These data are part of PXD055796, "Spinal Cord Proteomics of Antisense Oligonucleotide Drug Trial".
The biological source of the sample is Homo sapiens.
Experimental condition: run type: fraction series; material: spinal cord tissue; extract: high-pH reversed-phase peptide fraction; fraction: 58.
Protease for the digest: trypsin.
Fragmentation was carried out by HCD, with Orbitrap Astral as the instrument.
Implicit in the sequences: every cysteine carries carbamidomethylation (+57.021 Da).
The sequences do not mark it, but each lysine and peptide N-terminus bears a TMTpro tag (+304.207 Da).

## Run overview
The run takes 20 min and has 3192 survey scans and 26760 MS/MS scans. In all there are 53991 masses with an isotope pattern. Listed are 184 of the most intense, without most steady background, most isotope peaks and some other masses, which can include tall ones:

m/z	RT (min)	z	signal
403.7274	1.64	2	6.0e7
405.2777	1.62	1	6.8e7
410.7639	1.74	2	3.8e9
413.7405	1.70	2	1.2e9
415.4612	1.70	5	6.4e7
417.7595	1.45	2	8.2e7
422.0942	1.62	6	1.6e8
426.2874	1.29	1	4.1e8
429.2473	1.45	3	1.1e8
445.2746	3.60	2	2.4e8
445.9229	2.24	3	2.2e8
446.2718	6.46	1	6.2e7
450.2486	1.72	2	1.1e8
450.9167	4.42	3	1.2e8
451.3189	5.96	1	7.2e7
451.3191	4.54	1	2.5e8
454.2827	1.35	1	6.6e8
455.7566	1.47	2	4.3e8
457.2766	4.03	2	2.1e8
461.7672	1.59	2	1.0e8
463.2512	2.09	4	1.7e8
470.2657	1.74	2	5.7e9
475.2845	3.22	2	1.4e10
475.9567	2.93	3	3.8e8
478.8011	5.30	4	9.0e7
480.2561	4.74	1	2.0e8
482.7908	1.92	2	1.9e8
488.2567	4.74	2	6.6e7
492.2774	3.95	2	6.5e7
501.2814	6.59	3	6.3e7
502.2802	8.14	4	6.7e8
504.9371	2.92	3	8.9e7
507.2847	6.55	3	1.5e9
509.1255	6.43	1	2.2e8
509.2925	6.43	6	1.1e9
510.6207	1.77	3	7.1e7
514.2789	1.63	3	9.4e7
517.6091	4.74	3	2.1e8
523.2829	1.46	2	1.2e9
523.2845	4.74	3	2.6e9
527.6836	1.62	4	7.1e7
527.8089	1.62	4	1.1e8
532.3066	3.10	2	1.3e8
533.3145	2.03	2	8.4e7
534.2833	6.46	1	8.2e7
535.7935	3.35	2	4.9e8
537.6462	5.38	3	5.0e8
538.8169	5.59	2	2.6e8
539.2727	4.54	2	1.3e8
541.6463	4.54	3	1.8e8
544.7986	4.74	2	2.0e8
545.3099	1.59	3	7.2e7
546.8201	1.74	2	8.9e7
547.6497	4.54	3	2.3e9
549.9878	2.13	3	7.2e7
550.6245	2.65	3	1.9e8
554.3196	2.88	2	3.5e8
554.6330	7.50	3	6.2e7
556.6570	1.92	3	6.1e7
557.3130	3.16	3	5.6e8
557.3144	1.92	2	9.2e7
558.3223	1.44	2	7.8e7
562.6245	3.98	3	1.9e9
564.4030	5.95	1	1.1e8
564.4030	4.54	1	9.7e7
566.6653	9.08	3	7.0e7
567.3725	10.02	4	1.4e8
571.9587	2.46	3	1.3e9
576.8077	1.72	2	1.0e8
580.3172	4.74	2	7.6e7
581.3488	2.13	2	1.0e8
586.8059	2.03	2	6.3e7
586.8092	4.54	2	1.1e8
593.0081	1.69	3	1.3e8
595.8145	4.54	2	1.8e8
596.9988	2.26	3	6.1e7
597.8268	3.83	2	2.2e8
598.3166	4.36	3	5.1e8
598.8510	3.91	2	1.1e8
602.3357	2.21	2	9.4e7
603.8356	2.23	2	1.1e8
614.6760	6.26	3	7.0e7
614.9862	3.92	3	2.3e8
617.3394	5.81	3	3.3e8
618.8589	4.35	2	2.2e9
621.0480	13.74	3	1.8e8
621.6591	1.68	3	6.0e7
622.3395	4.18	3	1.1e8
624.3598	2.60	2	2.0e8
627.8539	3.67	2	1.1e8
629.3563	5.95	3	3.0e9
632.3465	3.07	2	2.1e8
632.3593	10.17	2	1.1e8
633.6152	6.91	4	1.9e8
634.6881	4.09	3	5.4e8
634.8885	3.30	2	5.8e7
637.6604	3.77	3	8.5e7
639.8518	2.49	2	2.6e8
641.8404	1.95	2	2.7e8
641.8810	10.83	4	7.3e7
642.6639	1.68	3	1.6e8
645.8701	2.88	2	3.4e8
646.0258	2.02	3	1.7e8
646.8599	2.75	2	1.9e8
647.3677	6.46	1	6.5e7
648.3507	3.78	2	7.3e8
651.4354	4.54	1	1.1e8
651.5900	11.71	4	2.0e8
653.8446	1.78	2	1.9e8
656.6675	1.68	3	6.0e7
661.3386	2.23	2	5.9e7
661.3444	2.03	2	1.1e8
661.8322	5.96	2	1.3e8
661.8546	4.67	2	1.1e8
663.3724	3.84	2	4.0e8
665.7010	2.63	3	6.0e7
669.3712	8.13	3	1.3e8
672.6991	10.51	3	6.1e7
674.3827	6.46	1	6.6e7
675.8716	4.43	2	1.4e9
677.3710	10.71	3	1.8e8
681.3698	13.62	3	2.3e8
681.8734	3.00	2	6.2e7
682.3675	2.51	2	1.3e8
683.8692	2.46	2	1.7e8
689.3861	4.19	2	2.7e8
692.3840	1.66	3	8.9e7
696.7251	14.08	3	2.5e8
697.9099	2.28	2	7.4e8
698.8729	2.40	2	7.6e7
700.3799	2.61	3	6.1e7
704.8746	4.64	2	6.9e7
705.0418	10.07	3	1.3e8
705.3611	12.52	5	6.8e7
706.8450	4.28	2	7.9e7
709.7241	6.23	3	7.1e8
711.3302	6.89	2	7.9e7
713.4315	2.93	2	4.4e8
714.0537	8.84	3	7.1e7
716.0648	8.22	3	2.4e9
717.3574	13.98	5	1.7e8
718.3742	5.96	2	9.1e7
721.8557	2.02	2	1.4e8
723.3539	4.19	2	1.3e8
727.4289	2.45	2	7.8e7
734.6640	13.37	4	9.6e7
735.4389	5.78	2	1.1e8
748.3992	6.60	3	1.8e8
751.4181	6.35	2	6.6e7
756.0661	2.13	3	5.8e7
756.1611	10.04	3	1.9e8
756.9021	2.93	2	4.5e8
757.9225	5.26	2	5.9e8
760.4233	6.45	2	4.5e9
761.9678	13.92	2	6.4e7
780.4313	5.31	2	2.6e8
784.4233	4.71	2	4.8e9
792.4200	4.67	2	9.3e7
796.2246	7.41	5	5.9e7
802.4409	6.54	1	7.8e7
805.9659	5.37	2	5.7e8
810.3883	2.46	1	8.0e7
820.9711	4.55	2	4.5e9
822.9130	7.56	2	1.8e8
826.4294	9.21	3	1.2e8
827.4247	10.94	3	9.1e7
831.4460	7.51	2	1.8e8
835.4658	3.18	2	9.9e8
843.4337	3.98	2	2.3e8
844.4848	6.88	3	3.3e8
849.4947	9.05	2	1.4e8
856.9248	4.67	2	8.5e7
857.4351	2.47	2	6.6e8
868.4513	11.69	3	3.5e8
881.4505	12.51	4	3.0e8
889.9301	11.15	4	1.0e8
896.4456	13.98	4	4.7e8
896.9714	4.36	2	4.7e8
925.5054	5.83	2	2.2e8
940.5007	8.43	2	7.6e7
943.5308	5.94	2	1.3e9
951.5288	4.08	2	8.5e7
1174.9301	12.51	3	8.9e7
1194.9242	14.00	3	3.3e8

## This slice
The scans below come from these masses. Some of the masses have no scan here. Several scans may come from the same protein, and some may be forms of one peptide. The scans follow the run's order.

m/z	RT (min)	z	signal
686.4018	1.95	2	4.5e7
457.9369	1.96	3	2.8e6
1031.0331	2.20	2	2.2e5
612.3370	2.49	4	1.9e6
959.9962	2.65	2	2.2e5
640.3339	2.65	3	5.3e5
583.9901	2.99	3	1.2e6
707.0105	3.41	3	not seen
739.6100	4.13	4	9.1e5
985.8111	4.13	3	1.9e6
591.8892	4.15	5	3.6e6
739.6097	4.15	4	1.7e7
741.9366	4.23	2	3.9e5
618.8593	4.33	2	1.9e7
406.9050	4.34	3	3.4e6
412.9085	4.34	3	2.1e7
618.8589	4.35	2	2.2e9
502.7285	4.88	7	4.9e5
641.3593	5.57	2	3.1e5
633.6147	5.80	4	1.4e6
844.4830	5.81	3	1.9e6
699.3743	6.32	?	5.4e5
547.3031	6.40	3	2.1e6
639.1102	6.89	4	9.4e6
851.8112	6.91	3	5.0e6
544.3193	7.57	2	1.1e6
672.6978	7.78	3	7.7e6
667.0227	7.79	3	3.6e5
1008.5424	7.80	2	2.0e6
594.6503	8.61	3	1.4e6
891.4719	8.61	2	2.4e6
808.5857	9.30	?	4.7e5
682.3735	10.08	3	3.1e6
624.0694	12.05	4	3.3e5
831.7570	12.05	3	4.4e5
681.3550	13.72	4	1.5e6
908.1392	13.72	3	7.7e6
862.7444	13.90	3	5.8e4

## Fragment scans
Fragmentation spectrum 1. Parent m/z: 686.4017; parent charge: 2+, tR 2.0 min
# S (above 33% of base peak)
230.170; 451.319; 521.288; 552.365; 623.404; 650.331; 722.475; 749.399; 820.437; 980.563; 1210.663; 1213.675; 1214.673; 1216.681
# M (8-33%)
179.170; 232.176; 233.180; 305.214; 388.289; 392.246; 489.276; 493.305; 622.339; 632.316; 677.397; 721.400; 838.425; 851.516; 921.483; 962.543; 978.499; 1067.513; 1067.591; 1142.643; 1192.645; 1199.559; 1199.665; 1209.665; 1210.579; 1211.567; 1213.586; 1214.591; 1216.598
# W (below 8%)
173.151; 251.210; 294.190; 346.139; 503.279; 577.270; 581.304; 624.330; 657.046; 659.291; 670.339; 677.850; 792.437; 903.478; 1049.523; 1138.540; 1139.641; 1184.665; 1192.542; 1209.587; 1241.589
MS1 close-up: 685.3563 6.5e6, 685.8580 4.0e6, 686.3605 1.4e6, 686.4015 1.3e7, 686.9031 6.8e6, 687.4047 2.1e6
Ion assignments:
b(3)	650.331
b(4)	749.399
y(3)	623.404
b(5)	820.437
y(1)	451.319
y(2)	552.365
b(2)	521.288
y(4)	722.475
y(6)	980.563
b(6)	921.483
b(1)	392.246
a(3)	622.339
cleaved tag	305.214
parent-H2O++	677.397
y(5)	851.516
a(4)	721.400
b(3)-H2O	632.316
y(6)-H2O	962.543
a(5)	792.437
b(6)-H2O	903.478
b(2)-H2O	503.279
Leading candidate: SEEVATK
Assignment confidence: 99%
Source protein: Neurofilament medium polypeptide (NEFM, P07197)

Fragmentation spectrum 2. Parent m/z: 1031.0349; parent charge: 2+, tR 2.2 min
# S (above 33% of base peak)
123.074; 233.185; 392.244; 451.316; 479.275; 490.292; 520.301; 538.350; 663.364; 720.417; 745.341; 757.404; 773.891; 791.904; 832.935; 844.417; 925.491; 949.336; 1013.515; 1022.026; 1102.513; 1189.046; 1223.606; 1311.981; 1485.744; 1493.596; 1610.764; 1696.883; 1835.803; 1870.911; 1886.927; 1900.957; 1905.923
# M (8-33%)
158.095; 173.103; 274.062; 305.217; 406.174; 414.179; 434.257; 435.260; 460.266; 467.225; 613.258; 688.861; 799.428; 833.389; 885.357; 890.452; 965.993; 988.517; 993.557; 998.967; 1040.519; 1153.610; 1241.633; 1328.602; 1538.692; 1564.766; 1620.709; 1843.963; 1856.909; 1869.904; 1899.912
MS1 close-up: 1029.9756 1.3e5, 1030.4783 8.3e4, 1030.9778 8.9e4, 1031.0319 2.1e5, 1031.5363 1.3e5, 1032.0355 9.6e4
Ion assignments:
y(6)	925.491
b(2)	479.275
b(14)	1610.764
y(1)	451.316
parent-H2O++	1022.026
b(1)	392.244
y(13)++	791.904
b(4)	663.364
y(12)	1485.744
y(2)	538.350
b(10)	1223.606
cleaved tag	305.217
y(8)	1153.610
y(7)	1040.519
y(13)-H2O	1564.766
b(7)-H2O	890.452
Leading candidate: SSPSTGSLDSGNESK
Assignment confidence: 99%
Source protein: Arf-GAP with coiled-coil, ANK repeat and PH domain-containing protein 2 (ACAP2, Q15057)

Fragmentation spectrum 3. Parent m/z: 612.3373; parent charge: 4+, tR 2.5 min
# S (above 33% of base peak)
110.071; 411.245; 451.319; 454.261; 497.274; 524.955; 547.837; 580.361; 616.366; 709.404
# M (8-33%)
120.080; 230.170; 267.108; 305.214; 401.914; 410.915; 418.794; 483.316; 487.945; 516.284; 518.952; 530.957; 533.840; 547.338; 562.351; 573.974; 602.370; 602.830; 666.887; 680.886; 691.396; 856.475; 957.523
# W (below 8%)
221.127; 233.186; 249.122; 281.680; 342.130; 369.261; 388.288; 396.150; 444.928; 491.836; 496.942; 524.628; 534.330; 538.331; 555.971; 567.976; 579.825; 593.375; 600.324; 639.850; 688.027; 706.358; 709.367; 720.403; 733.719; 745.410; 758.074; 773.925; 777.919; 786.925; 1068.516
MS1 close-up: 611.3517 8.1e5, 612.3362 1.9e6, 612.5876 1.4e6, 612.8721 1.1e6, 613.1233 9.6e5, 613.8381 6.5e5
Ion assignments:
b(4)++	547.837
b(6)+++	454.261
imm(H)	110.071
b(7)+++	497.274
y(1)	451.319
y(2)	580.361
b(5)++	616.366
b(5)+++	411.245
y(3)	709.404
b(8)+++	530.957
y(4)	856.475
imm(F)	120.080
b(3)++	483.316
y(5)	957.523
y(3)-H2O	691.396
b(6)++	680.886
b(2)++	418.794
cleaved tag	305.214
EH internal	267.108
y(2)-H2O	562.351
TF-CO internal	221.127
TF internal	249.122
b(7)++	745.410
b(1)++	369.261
EEH internal	396.150
y(2)-H2O++	281.680
b(8)-H2O++	786.925
Leading candidate: KVEEHEETFEEK
Assignment confidence: 99%
Source protein: Neurofilament medium polypeptide (NEFM, P07197)

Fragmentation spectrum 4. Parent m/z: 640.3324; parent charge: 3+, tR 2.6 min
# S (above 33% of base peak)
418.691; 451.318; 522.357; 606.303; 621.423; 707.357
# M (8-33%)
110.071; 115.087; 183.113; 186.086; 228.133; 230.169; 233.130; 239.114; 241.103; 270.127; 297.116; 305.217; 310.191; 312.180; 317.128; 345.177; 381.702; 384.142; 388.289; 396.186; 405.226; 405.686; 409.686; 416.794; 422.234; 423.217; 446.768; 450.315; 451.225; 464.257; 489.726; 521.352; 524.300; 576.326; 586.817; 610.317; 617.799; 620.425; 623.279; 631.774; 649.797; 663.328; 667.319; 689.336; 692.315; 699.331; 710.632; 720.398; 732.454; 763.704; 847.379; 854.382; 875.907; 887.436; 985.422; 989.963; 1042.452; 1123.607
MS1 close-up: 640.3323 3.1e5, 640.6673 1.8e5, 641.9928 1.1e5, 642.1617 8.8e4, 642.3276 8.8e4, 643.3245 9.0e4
Ion assignments:
y(2)	522.357
y(1)	451.318
b(4)	707.357
y(3)	621.423
b(3)	606.303
b(5)	854.382
b(6)	985.422
y(4)-NH3	732.454
MGQ internal	317.128
b(7)	1042.452
b(4)-H2O	689.336
Leading candidate: EGDTM[+15.9949]MGQQVAK
Assignment confidence: 90%
Runners-up: EGDTMM[+15.9949]GQQVAK (prob. 10%)
The doubt is over which residue is modified.
Source protein: Prostaglandin reductase 1 (PTGR1, Q14914)

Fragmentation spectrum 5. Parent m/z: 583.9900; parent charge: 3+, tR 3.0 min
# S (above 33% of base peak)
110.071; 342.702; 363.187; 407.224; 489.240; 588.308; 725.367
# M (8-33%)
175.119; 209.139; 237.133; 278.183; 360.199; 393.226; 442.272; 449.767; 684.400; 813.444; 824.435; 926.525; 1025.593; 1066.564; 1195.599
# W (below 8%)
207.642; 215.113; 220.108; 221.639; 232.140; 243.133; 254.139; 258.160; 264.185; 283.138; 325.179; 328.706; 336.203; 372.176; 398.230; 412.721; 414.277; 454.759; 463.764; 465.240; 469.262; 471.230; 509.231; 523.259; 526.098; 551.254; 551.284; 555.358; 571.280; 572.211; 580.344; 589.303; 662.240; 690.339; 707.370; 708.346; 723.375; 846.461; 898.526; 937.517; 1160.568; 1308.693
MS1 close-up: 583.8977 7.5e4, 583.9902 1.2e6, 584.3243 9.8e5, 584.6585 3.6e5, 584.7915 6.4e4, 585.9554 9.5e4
Ion assignments:
b(4)++	407.224
imm(H)	110.071
y(6)	725.367
y(5)	588.308
b(3)++	342.702
y(6)++	363.187
y(4)	489.240
b(4)	813.444
b(1)	442.272
y(7)	824.435
b(2)++	278.183
b(5)	926.525
VH internal	237.133
y(10)	1195.599
y(9)	1066.564
VH-CO internal	209.139
y(3)	360.199
y(1)	175.119
b(3)	684.400
b(6)	1025.593
a(1)	414.277
b(5)++	463.764
b(2)	555.358
y(11)	1308.693
y(7)++	412.721
b(1)++	221.639
a(5)	898.526
LE internal	243.133
y(8)	937.517
y(10)-H2O++	589.303
VHV internal	336.203
b(5)-H2O++	454.759
y(2)	232.140
y(8)++	469.262
LEE internal	372.176
y(6)-NH3	708.346
y(5)-NH3	571.280
y(2)-NH3	215.113
y(4)-H2O	471.230
Leading candidate: HLEEIVHVEQGR
Assignment confidence: 99%
Source protein: AMP deaminase 2 (AMPD2, Q01433)

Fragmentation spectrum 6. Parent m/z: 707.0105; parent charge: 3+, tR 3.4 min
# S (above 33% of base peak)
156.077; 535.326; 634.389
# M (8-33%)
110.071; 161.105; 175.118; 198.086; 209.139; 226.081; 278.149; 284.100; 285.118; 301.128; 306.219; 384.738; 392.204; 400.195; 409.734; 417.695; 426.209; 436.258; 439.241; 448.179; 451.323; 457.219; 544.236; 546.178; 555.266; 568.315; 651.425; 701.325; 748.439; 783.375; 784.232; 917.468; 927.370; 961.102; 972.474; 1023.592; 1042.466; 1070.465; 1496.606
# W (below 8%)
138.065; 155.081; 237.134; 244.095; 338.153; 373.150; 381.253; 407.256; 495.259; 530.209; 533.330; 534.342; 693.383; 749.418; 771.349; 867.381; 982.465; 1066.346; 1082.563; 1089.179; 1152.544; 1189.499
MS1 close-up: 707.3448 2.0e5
Ion assignments:
b(3)	634.389
b(2)	535.326
y(1)	156.077
b(1)	436.258
imm(H)	110.071
parent-NH3+++	701.325
VYH internal	400.195
y(4)	555.266
b(4)	748.439
y(3)	392.204
b(6)-NH3	917.468
y(7)-H2O++	426.209
YH internal	301.128
NE-H2O internal	226.081
y(2)-H2O	237.134
NE internal	244.095
y(1)-H2O	138.065
b(16)++	982.465
Leading candidate: MVVNEGSDGGQSVYHVH
Assignment confidence: 85%
Source protein: Adenosine 5'-monophosphoramidase HINT1 (HINT1, P49773)

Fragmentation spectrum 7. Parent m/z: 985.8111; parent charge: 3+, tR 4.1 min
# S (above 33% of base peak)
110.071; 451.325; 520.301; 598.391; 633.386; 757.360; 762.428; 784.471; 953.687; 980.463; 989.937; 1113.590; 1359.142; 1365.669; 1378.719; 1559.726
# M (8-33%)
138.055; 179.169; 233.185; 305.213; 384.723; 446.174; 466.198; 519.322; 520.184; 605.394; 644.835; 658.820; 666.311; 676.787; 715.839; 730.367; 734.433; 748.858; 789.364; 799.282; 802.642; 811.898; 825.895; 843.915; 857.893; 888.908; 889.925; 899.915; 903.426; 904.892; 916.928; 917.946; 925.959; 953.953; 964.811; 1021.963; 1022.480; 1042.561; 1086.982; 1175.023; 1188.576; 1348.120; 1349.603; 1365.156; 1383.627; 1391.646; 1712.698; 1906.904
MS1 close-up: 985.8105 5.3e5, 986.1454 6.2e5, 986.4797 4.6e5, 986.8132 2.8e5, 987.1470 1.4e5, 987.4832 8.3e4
Ion assignments:
y(2)	598.391
y(1)	451.325
imm(H)	110.071
y(3)	784.471
b(3)	633.386
b(2)	520.301
b(4)	762.428
y(6)	1113.590
y(8)	1378.719
b(11)-H2O	1559.726
cleaved tag	305.213
b(9)++	658.820
y(5)	1042.561
b(8)	1188.576
b(11)++	789.364
a(3)	605.394
b(15)++	1021.963
b(12)++	857.893
b(10)++	715.839
y(10)-NH3++	811.898
a(4)	734.433
Leading candidate: SQLESHSDQNM[+15.9949]HQAEEWFK
Assignment confidence: 99%
Source protein: Neurofilament medium polypeptide (NEFM, P07197)

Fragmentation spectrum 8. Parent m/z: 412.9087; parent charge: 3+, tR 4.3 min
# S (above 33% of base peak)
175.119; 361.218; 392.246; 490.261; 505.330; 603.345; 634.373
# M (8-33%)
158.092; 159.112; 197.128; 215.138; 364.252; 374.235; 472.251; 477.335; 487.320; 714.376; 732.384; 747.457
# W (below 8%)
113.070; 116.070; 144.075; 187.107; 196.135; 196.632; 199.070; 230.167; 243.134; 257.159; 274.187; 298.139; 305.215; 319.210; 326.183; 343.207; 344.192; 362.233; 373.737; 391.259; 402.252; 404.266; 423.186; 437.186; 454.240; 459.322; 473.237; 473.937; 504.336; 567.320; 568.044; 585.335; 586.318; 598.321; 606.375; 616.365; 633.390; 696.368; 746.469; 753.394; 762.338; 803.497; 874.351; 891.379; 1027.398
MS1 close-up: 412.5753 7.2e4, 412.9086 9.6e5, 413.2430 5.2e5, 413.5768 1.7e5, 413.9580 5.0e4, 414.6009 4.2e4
Ion assignments:
y(4)	490.261
b(3)	634.373
b(1)	392.246
y(5)	603.345
b(2)	505.330
y(3)	361.218
y(1)	175.119
y(4)-H2O	472.251
a(2)	477.335
y(1)-NH3	158.092
b(4)	747.457
a(1)	364.252
IE-CO internal	215.138
b(2)-H2O	487.320
SV-CO internal	159.112
y(6)-H2O	714.376
y(6)	732.384
a(3)	606.375
SV internal	187.107
IE internal	243.134
cleaved tag	305.215
y(2)-NH3	257.159
y(3)-NH3	344.192
y(3)-H2O	343.207
y(5)-H2O	585.335
y(2)	274.187
b(3)-H2O	616.365
y(4)-NH3	473.237
y(5)-NH3	586.318
Leading candidate: SIELESVR
Assignment confidence: 99%
Source protein: Neurofilament medium polypeptide (NEFM, P07197)

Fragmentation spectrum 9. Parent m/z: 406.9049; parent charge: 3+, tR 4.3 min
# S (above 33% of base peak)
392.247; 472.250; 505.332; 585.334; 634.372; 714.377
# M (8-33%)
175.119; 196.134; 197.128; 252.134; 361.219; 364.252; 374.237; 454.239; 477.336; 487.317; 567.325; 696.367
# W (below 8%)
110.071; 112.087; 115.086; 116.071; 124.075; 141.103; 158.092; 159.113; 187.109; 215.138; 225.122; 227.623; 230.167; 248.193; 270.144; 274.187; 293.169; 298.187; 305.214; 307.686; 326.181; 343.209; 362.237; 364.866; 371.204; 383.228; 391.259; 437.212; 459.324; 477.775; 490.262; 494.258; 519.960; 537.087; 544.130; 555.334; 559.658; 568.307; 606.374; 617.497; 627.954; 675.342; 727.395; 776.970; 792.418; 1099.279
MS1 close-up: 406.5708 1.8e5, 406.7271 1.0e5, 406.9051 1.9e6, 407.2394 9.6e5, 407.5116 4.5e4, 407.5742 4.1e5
Relative to scan 8, this peptide measures about 18.01 Da lighter. The peaks in common include scan 8's b(1), b(2), b(3), y(1) and y(2). Moved by the same mass: scan 8's y(3) to 343.209, y(4) to 472.250, y(5) to 585.334, y(6) to 714.377.
Ion assignments:
b(1)	392.247
y(4)	472.250
y(5)	585.334
b(3)	634.372
b(2)	505.332
y(6)	714.377
y(1)	175.119
y(6)-H2O	696.367
a(2)	477.336
y(4)-H2O	454.239
b(2)-H2O	487.317
a(1)	364.252
y(5)-H2O	567.325
y(1)-NH3	158.092
cleaved tag	305.214
a(3)	606.374
y(3)-NH3	326.181
y(4)-H2O++	227.623
y(3)	343.209
y(2)	274.187
imm(R-NH3)	112.087
y(5)-NH3	568.307
y(5)++	293.169
Leading candidate: SIELES[-18.0106]VR
Assignment confidence: 50%
Runners-up: SIELE[-18.0106]SVR (prob. 40%)
The doubt is over which residue is modified.
Source protein: Neurofilament medium polypeptide (NEFM, P07197)

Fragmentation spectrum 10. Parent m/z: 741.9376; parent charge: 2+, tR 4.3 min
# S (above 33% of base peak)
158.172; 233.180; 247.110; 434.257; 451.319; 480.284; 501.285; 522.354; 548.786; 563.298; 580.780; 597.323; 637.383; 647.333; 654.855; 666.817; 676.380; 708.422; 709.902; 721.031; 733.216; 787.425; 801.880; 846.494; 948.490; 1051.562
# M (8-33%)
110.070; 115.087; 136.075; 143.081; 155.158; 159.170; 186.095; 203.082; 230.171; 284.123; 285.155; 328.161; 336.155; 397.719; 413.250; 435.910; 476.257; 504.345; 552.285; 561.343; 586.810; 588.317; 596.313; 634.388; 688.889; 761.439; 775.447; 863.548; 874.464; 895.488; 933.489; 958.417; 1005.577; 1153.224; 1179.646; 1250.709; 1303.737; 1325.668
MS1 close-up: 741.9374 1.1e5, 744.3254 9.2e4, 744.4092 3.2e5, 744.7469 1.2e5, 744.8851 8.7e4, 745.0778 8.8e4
Ion assignments:
b(3)	676.380
y(2)	522.354
y(3)	637.383
b(5)	846.494
y(1)	451.319
b(2)	563.298
b(1)	434.257
y(4)	708.422
b(4)	775.447
y(2)-H2O	504.345
Leading candidate: EELVADAK
Assignment confidence: 99%
Source protein: Neurofilament medium polypeptide (NEFM, P07197)

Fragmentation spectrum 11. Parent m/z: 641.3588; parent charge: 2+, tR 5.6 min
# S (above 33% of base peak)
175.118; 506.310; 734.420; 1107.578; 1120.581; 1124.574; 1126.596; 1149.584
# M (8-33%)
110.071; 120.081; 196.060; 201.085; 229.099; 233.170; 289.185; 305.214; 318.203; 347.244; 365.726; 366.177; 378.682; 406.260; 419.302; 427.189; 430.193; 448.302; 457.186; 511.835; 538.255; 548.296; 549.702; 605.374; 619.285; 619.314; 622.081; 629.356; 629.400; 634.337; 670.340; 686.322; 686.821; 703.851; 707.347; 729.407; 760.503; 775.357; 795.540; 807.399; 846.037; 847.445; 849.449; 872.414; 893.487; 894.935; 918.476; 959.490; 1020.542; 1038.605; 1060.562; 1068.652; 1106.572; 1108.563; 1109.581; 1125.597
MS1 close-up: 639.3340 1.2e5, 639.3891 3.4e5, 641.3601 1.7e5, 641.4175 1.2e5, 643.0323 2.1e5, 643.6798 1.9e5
Ion assignments:
y(6)	734.420
y(4)	506.310
y(1)	175.118
imm(F)	120.081
y(7)	849.449
b(2)	548.296
b(5)	847.445
cleaved tag	305.214
y(5)	605.374
Leading candidate: QDEVAFLR
Assignment confidence: 99%
Source protein: Neurofilament medium polypeptide (NEFM, P07197)

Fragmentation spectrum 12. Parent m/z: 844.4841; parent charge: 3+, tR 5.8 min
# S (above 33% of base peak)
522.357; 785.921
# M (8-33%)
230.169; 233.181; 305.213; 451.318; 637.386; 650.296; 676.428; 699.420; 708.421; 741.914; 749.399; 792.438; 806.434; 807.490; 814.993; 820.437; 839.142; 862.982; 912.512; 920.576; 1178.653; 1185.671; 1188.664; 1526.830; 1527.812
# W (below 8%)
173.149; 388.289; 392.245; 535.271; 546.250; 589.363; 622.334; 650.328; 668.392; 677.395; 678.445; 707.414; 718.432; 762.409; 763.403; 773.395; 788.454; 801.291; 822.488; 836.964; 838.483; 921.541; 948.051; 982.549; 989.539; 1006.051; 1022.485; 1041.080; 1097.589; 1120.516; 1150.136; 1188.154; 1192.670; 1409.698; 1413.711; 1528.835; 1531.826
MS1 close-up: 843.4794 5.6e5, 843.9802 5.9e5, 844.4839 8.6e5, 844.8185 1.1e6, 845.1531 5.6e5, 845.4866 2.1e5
Relative to scan 10, the neutral mass is about 1048.57 Da heavier. Recurring here: scan 10's y(1), y(2), y(3) and y(4).
Ion assignments:
y(2)	522.357
y(1)	451.318
y(4)	708.421
b(10)++	862.982
b(9)++	806.434
y(3)	637.386
b(11)++	912.512
b(8)++	741.914
y(8)	1178.653
cleaved tag	305.213
a(5)	792.438
b(4)	749.399
y(6)	920.576
y(5)	807.490
b(5)	820.437
b(3)	650.328
b(1)	392.245
b(14)++	1041.080
b(7)++	677.395
parent-H2O+++	838.483
a(3)	622.334
b(7)-H2O++	668.392
b(12)++	948.051
Leading candidate: SEEVATKEELVADAK
Assignment confidence: 99%
Source protein: Neurofilament medium polypeptide (NEFM, P07197)

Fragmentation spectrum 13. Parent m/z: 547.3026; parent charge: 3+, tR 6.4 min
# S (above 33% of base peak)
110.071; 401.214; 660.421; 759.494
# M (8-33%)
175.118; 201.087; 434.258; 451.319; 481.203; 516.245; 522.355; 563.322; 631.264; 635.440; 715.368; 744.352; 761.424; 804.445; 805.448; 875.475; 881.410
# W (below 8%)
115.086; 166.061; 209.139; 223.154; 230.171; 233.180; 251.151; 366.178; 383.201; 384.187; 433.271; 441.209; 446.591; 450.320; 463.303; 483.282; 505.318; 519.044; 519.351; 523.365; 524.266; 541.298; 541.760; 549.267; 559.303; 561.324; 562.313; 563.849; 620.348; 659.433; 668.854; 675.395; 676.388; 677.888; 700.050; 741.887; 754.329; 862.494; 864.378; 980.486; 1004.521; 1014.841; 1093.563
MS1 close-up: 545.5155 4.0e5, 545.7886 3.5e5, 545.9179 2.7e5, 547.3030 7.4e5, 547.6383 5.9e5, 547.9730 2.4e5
Ion assignments:
y(3)	401.214
imm(H)	110.071
b(4)	759.494
b(3)	660.421
b(1)	434.258
y(6)	744.352
y(7)	881.410
y(1)	175.118
HLDD internal	481.203
y(5)	631.264
y(4)	516.245
HL-CO internal	223.154
y(3)-NH3	384.187
y(8)	980.486
b(8)++	620.348
y(7)++	441.209
a(2)	519.351
HL internal	251.151
y(3)-H2O	383.201
HLD internal	366.178
b(6)++	505.318
y(9)	1093.563
parent-H2O+++	541.298
y(7)-NH3	864.378
LLVH internal	463.303
Leading candidate: ELLVHLDDPER
Assignment confidence: 99%
Source protein: Dynein axonemal assembly factor 5 (DNAAF5, Q86Y56)
Apparently also in the isolation window: QELEAELAK, 3+, precursor 546.99. Ions: y(1) 451.319, y(2) 522.355, b(2) 562.313, y(3) 635.440, b(3) 675.395, b(4) 804.445, b(5) 875.475, b(6) 1004.521

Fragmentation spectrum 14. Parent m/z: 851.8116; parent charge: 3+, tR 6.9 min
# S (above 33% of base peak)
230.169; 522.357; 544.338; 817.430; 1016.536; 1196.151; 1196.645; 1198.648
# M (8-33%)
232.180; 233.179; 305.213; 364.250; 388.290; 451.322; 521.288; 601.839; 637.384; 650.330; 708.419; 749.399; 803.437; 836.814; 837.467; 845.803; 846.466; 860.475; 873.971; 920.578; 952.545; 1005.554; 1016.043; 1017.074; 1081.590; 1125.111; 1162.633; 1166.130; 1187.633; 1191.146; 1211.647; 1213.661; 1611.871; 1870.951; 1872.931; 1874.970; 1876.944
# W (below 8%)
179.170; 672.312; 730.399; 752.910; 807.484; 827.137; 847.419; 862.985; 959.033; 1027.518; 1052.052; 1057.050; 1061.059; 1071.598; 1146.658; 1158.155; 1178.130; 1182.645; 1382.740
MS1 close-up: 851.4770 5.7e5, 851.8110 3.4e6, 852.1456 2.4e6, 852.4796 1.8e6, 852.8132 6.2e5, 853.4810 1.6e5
Compared with scan 12, the neutral mass is about 21.98 Da heavier. Shared peaks include that scan's b(3), b(4), y(1), y(2), y(3), y(4), y(5) and y(6). Moved by the same mass, divided by the ion's charge: scan 12's b(8)++ to 752.910, b(9)++ to 817.430, b(10)++ to 873.971, b(12)++ to 959.033, b(14)++ to 1052.052.
Ion assignments:
b(13)++	1016.536
y(2)	522.357
b(9)++	817.430
b(3)	650.330
cleaved tag	305.213
y(12)++	952.545
b(4)	749.399
parent-H2O+++	845.803
y(13)++	1017.074
b(10)++	873.971
y(1)	451.322
y(6)	920.578
b(2)	521.288
y(14)++	1081.590
y(4)	708.419
a(1)	364.250
y(3)	637.384
b(12)++	959.033
b(14)++	1052.052
y(5)	807.484
b(8)++	752.910
Leading candidate: SEEVATKEELVADAK with a sodium ion in place of a proton (+21.982 Da); the site is not settled
Assignment confidence: 90%
Source protein: Neurofilament medium polypeptide (NEFM, P07197)

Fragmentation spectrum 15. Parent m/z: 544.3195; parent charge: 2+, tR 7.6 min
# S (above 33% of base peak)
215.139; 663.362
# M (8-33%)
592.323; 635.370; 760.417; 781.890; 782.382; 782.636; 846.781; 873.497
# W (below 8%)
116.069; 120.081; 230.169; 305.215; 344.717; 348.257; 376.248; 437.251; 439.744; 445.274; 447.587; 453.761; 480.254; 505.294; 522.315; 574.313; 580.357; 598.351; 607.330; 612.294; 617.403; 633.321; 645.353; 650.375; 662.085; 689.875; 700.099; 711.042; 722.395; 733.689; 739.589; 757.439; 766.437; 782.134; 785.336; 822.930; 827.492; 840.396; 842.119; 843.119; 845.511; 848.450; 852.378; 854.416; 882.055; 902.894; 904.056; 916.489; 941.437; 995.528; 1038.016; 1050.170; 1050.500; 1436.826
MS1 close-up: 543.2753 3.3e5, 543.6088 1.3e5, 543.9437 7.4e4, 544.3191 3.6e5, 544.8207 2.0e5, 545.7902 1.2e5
Ion assignments:
y(2)	215.139
b(4)	663.362
b(6)	873.497
b(5)	760.417
b(3)	592.323
a(4)	635.370
b(2)	505.294
b(4)-H2O	645.353
b(1)	376.248
a(1)	348.257
b(3)-H2O	574.313
cleaved tag	305.215
Leading candidate: AESAPLPV
Assignment confidence: 98%
Source protein: Phosphatidate cytidylyltransferase 2 (CDS2, O95674)

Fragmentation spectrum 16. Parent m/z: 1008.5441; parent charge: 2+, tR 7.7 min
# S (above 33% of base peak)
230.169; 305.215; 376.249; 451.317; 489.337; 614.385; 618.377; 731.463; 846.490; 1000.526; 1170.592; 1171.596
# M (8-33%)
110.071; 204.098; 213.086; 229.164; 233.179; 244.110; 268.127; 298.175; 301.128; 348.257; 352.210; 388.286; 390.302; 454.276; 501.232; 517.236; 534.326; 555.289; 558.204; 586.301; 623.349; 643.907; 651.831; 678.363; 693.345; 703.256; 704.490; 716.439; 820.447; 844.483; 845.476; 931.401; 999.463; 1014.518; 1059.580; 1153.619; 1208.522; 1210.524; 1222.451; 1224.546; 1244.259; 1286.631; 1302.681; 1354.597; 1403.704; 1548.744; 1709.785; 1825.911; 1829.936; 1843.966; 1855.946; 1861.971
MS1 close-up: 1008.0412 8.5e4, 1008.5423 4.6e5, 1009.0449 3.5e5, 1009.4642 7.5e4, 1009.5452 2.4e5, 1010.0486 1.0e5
Ion assignments:
b(5)	846.490
b(1)	376.249
y(7) iso1	1171.596
y(1)	451.317
y(7)	1170.592
b(3)	618.377
b(4)	731.463
b(2)	489.337
cleaved tag	305.215
y(2)	614.385
a(1)	348.257
y(4)	844.483
b(11)-NH3	1548.744
Leading candidate: ALELDPDNETYK
Assignment confidence: 99%
Source protein: Small glutamine-rich tetratricopeptide repeat-containing protein alpha (SGTA, O43765)

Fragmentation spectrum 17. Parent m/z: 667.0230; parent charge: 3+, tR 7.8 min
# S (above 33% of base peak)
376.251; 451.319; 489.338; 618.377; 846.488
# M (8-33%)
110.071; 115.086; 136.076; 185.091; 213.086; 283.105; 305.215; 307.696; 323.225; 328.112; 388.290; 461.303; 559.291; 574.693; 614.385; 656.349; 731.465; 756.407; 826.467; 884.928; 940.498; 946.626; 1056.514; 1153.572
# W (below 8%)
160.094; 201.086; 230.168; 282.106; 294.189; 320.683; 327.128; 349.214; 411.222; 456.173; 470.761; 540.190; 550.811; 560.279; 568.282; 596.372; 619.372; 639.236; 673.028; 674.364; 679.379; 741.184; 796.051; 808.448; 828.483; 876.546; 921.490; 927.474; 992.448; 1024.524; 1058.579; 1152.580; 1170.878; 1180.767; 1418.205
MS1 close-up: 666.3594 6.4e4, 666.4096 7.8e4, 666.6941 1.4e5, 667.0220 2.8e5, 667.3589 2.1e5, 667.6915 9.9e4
Relative to scan 16, this peptide measures about 17.03 Da lighter. Recurring here: scan 16's b(1), b(2), b(3), b(4), b(5), y(1) and y(2). Moved by the same mass: scan 16's y(7) to 1153.572.
Ion assignments:
b(3)	618.377
b(5)	846.488
y(1)	451.319
b(1)	376.251
b(2)	489.338
cleaved tag	305.215
b(4)	731.465
DPD internal	328.112
y(2)	614.385
imm(Y)	136.076
DP internal	213.086
DP-CO internal	185.091
y(2)++	307.696
y(6)	1056.514
y(4)-H2O	826.467
y(7)	1153.572
b(5)-H2O	828.483
y(2)-H2O	596.372
y(7)-H2O++	568.282
y(3)-H2O++	349.214
b(7)	1058.579
Leading candidate: ALELDPDN[-17.0265]ETYK
Assignment confidence: 75%
Source protein: Small glutamine-rich tetratricopeptide repeat-containing protein alpha (SGTA, O43765), if the peptide is right

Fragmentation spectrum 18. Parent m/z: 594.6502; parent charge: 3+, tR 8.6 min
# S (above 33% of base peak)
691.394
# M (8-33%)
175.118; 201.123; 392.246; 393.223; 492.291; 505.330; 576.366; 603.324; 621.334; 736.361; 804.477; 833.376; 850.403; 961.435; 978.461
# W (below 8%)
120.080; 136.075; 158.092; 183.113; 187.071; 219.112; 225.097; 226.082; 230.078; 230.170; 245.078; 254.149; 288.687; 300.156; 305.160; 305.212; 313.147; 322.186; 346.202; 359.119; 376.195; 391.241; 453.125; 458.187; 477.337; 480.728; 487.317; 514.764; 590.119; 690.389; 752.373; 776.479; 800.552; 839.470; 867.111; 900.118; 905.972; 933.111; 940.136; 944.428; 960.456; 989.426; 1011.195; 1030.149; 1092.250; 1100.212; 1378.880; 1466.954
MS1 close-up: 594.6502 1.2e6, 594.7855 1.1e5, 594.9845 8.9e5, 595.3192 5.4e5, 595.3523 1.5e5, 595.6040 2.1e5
Ion assignments:
b(4)	691.394
b(2)	505.330
y(7)	850.403
b(3)	576.366
y(1)	175.118
y(5)	621.334
y(6)	736.361
y(3)	393.223
y(4)	492.291
y(8)-NH3	961.435
b(1)	392.246
b(5)	804.477
y(8)	978.461
y(5)-H2O	603.324
y(7)-NH3	833.376
y(8)-H2O++	480.728
y(1)-NH3	158.092
y(2)	322.186
NDE internal	359.119
a(2)	477.337
imm(F)	120.080
DE internal	245.078
ND internal	230.078
y(8)-H2O	960.456
y(2)-NH3	305.160
AF internal	219.112
NDEV internal	458.187
y(3)-NH3	376.195
a(5)	776.479
cleaved tag	305.212
AD internal	187.071
b(2)-H2O	487.317
LAD internal	300.156
Leading candidate: SLADLQNDEVAFR
Assignment confidence: 99%
Source protein: Small ribosomal subunit protein eS1 (RPS3A, P61247)

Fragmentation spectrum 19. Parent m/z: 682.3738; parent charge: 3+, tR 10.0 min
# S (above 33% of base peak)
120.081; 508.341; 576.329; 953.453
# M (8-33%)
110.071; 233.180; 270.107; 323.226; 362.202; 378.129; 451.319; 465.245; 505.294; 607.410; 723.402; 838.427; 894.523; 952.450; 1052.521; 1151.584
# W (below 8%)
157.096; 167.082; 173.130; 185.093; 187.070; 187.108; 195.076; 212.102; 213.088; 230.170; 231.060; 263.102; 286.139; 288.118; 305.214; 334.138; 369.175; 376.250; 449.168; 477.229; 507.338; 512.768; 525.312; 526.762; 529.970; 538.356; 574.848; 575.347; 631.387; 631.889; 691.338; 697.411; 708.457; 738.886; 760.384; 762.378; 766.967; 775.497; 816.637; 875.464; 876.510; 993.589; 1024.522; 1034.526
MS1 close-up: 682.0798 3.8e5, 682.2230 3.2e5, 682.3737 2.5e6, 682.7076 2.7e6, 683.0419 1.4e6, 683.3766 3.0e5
Ion assignments:
b(6)	953.453
y(2)	508.341
b(3)	576.329
imm(F)	120.081
b(7)	1052.521
y(3)	607.410
y(1)	451.319
FDD internal	378.129
b(4)	723.402
GET-H2O internal	270.107
b(2)	505.294
y(6)	894.523
b(5)	838.427
b(8)	1151.584
cleaved tag	305.214
y(4)	708.457
b(1)	376.250
AFDD internal	449.168
DD internal	231.060
GET internal	288.118
a(7)	1024.522
VG internal	157.096
y(6)-H2O	876.510
VGE internal	286.139
AFD internal	334.138
y(7)	993.589
GE internal	187.070
FD internal	263.102
Leading candidate: AEAFDDVVGETVGK
Assignment confidence: 99%
Source protein: Microtubule-associated protein 4 (MAP4, P27816)

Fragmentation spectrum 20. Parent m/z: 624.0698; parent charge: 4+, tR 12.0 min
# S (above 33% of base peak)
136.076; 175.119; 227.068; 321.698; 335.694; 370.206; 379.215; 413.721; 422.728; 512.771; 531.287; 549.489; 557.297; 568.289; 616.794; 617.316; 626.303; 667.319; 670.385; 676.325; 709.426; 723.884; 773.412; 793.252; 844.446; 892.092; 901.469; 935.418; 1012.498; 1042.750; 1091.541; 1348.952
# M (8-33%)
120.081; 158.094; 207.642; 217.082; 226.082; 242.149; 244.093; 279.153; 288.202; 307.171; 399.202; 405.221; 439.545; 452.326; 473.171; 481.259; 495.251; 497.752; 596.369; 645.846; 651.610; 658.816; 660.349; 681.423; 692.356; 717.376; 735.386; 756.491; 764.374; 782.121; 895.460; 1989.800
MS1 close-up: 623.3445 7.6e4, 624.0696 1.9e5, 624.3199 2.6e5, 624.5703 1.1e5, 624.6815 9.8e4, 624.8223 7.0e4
Ion assignments:
b(4)-H2O++	370.206
b(5)-H2O++	413.721
b(4)++	379.215
y(6)	773.412
b(3)++	335.694
b(9)++	676.325
imm(Y)	136.076
b(3)	670.385
y(1)	175.119
y(4)	531.287
b(7)++	568.289
y(7)	901.469
b(9)-H2O++	667.319
b(8)-H2O++	616.794
b(2)	557.297
b(5)	844.446
y(8)-NH3	1012.498
b(5)++	422.728
DT internal	217.082
IQ internal	242.149
b(6)-H2O++	495.251
y(2)	288.202
y(1)-NH3	158.094
QD internal	244.093
b(2)++	279.153
Leading candidate: HDLSSYQDTIQQLENELR
Assignment confidence: 99%
Source protein: Neurofilament medium polypeptide (NEFM, P07197)

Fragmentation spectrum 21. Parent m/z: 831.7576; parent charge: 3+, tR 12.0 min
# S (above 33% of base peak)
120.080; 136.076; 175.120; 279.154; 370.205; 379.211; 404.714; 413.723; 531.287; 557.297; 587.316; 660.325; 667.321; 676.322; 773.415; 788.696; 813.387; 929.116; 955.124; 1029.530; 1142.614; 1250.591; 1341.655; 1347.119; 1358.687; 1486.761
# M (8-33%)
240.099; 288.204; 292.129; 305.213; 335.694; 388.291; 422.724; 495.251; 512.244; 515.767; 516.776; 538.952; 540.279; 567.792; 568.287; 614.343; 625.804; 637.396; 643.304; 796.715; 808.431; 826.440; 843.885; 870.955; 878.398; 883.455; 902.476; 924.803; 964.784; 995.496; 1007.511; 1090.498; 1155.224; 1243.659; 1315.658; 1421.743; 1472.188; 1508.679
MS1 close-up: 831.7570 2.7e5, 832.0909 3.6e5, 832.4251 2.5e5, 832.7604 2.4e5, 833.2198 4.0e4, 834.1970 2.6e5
Same neutral mass as scan 20, at another charge and at about the same time. The peaks in common include that scan's b(4)++, b(5)++, b(7)++, b(9)++, y(1), y(2), y(4) and y(6).
Ion assignments:
b(2)++	279.154
b(4)-H2O++	370.205
y(8)	1029.530
b(9)-H2O++	667.321
b(2)	557.297
y(4)	531.287
y(5)	660.325
b(4)++	379.211
imm(Y)	136.076
y(9)	1142.614
y(11)-NH3	1341.655
y(12)	1486.761
y(6)	773.415
b(9)++	676.322
y(1)	175.120
b(5)-H2O++	413.723
b(8)	1250.591
y(11)	1358.687
b(7)++	568.287
y(2)	288.204
b(8)++	625.804
YQ internal	292.129
y(10)	1243.659
b(5)++	422.724
b(6)	1007.511
y(5)-NH3	643.304
b(5)-H2O	826.440
b(6)-H2O++	495.251
cleaved tag	305.213
b(3)++	335.694
y(7)-H2O	883.455
Leading candidate: HDLSSYQDTIQQLENELR
Assignment confidence: 99%
Source protein: Neurofilament medium polypeptide (NEFM, P07197)

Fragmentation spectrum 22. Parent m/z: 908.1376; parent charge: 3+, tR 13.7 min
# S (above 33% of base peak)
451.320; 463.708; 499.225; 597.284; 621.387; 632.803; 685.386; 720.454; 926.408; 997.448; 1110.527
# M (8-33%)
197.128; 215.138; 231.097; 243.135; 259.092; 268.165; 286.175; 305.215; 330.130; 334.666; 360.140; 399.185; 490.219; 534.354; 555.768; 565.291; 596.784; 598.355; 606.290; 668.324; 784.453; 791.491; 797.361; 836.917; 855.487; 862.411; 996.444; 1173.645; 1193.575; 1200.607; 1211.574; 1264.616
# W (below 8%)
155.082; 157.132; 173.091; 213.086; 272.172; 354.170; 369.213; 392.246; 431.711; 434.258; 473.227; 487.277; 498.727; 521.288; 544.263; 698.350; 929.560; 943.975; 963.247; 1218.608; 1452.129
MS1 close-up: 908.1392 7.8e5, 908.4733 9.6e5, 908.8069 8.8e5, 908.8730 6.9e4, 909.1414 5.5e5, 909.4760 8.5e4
Ion assignments:
y(3)-CH4SO	621.387
b(6)	997.448
y(1)	451.320
y(3)	685.386
b(5)	926.408
y(4)-CH4SO	720.454
b(7)	1110.527
b(3)	668.324
y(2)	598.355
ALT-H2O internal	268.165
b(8)	1211.574
y(5)-CH4SO	791.491
y(2)-CH4SO	534.354
TEE internal	360.140
EEA internal	330.130
y(4)	784.453
b(5)-CH4SO	862.411
b(8)-H2O	1193.575
b(4)	797.361
cleaved tag	305.215
ALT internal	286.175
b(9)-H2O	1264.616
y(5)	855.487
b(9)-CH4SO	1218.608
b(1)	392.246
b(2)	521.288
ITEE internal	473.227
Leading candidate: SEM[+15.9949]EEALTAITEELAVSM[+15.9949]K
Assignment confidence: 99%
Source protein: Neurofilament medium polypeptide (NEFM, P07197)

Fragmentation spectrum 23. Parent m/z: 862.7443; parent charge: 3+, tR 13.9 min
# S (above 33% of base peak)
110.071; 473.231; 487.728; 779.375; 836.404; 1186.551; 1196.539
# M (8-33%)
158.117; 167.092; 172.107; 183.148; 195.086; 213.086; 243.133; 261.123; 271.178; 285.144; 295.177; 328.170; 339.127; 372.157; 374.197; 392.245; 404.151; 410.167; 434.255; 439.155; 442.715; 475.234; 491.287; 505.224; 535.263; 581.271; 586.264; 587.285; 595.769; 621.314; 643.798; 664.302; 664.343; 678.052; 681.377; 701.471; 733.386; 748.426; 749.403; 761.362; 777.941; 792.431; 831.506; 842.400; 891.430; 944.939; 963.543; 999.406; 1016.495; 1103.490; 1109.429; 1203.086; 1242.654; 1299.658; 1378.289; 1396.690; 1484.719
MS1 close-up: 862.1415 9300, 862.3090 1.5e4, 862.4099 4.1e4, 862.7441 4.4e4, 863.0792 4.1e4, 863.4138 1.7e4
Ion assignments:
y(9)	1186.551
imm(H)	110.071
b(5)	836.404
b(4)	779.375
DFIE internal	505.224
PLFDFI internal	733.386
y(10)	1299.658
y(2)-NH3	271.178
y(5)	664.302
b(9)++	643.798
b(8)-H2O++	586.264
b(3)	664.343
b(4)-H2O	761.362
EDGH internal	439.155
FDF internal	410.167
y(4)	535.263
y(11)	1396.690
b(1)	434.255
Leading candidate: ETEDGHESPLFDFIESCLR selected as M+1
Assignment confidence: 99%
Source protein: Coatomer subunit gamma-2 (COPG2, Q9UBF2)

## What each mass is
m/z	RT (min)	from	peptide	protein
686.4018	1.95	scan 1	SEEVATK	NEFM
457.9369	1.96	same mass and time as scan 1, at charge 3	SEEVATK	NEFM
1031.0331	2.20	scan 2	SSPSTGSLDSGNESK	ACAP2
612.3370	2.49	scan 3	KVEEHEETFEEK	NEFM
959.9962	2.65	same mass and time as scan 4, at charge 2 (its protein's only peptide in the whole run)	EGDTM[+15.9949]MGQQVAK (site uncertain)	PTGR1 (rests on one peptide)
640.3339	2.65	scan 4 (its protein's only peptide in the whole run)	EGDTM[+15.9949]MGQQVAK (site uncertain)	PTGR1 (rests on one peptide)
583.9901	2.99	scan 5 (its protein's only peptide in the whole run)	HLEEIVHVEQGR	AMPD2 (rests on one peptide)
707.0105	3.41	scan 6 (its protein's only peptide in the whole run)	MVVNEGSDGGQSVYHVH	HINT1 (rests on one peptide)
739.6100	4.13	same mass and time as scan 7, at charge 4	SQLESHSDQNM[+15.9949]HQAEEWFK	NEFM
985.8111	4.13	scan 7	SQLESHSDQNM[+15.9949]HQAEEWFK	NEFM
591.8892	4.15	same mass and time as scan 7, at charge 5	SQLESHSDQNM[+15.9949]HQAEEWFK	NEFM
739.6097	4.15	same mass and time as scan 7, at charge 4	SQLESHSDQNM[+15.9949]HQAEEWFK	NEFM
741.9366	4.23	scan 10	EELVADAK	NEFM
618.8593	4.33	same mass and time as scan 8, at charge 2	SIELESVR	NEFM
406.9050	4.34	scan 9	SIELES[-18.0106]VR (site uncertain)	NEFM
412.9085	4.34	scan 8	SIELESVR	NEFM
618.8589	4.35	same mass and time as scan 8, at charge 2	SIELESVR	NEFM
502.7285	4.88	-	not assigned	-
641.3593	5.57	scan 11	QDEVAFLR	NEFM
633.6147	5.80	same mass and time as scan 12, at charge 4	SEEVATKEELVADAK	NEFM
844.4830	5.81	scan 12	SEEVATKEELVADAK	NEFM
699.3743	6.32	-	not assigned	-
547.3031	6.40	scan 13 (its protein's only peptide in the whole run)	ELLVHLDDPER	DNAAF5 (rests on one peptide)
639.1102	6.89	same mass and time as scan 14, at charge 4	SEEVATKEELVADAK and a sodium ion in place of a proton (+21.982 Da), position not fixed by the fragments	NEFM
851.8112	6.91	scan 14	SEEVATKEELVADAK with a sodium ion in place of a proton (+21.982 Da) (unlocalised)	NEFM
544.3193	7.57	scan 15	AESAPLPV	CDS2
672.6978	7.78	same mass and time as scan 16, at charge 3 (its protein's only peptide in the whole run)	ALELDPDNETYK	SGTA (rests on one peptide)
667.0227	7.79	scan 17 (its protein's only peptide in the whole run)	ALELDPDN[-17.0265]ETYK (uncertain)	SGTA, if the peptide is right (rests on one peptide)
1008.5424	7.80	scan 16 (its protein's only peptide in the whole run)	ALELDPDNETYK	SGTA (rests on one peptide)
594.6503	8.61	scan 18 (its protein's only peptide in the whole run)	SLADLQNDEVAFR	RPS3A (rests on one peptide)
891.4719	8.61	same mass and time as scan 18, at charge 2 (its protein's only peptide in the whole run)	SLADLQNDEVAFR	RPS3A (rests on one peptide)
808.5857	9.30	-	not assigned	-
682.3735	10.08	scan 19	AEAFDDVVGETVGK	MAP4
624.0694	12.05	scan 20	HDLSSYQDTIQQLENELR	NEFM
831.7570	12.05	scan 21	HDLSSYQDTIQQLENELR	NEFM
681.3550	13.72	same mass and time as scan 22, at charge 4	SEM[+15.9949]EEALTAITEELAVSM[+15.9949]K	NEFM
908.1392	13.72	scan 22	SEM[+15.9949]EEALTAITEELAVSM[+15.9949]K	NEFM
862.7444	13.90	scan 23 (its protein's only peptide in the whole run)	ETEDGHESPLFDFIESCLR selected as M+1	COPG2 (rests on one peptide)

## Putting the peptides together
- Scans 1, 3, 7, 8, 9, 10, 11, 12, 14, 20, 21 and 22: 9 peptides of Neurofilament medium polypeptide (NEFM, P07197). These scans cover residues 228-235, 275-293, 328-335, 354-371, 467-485, 592-606 and 882-893 of its 916 residues.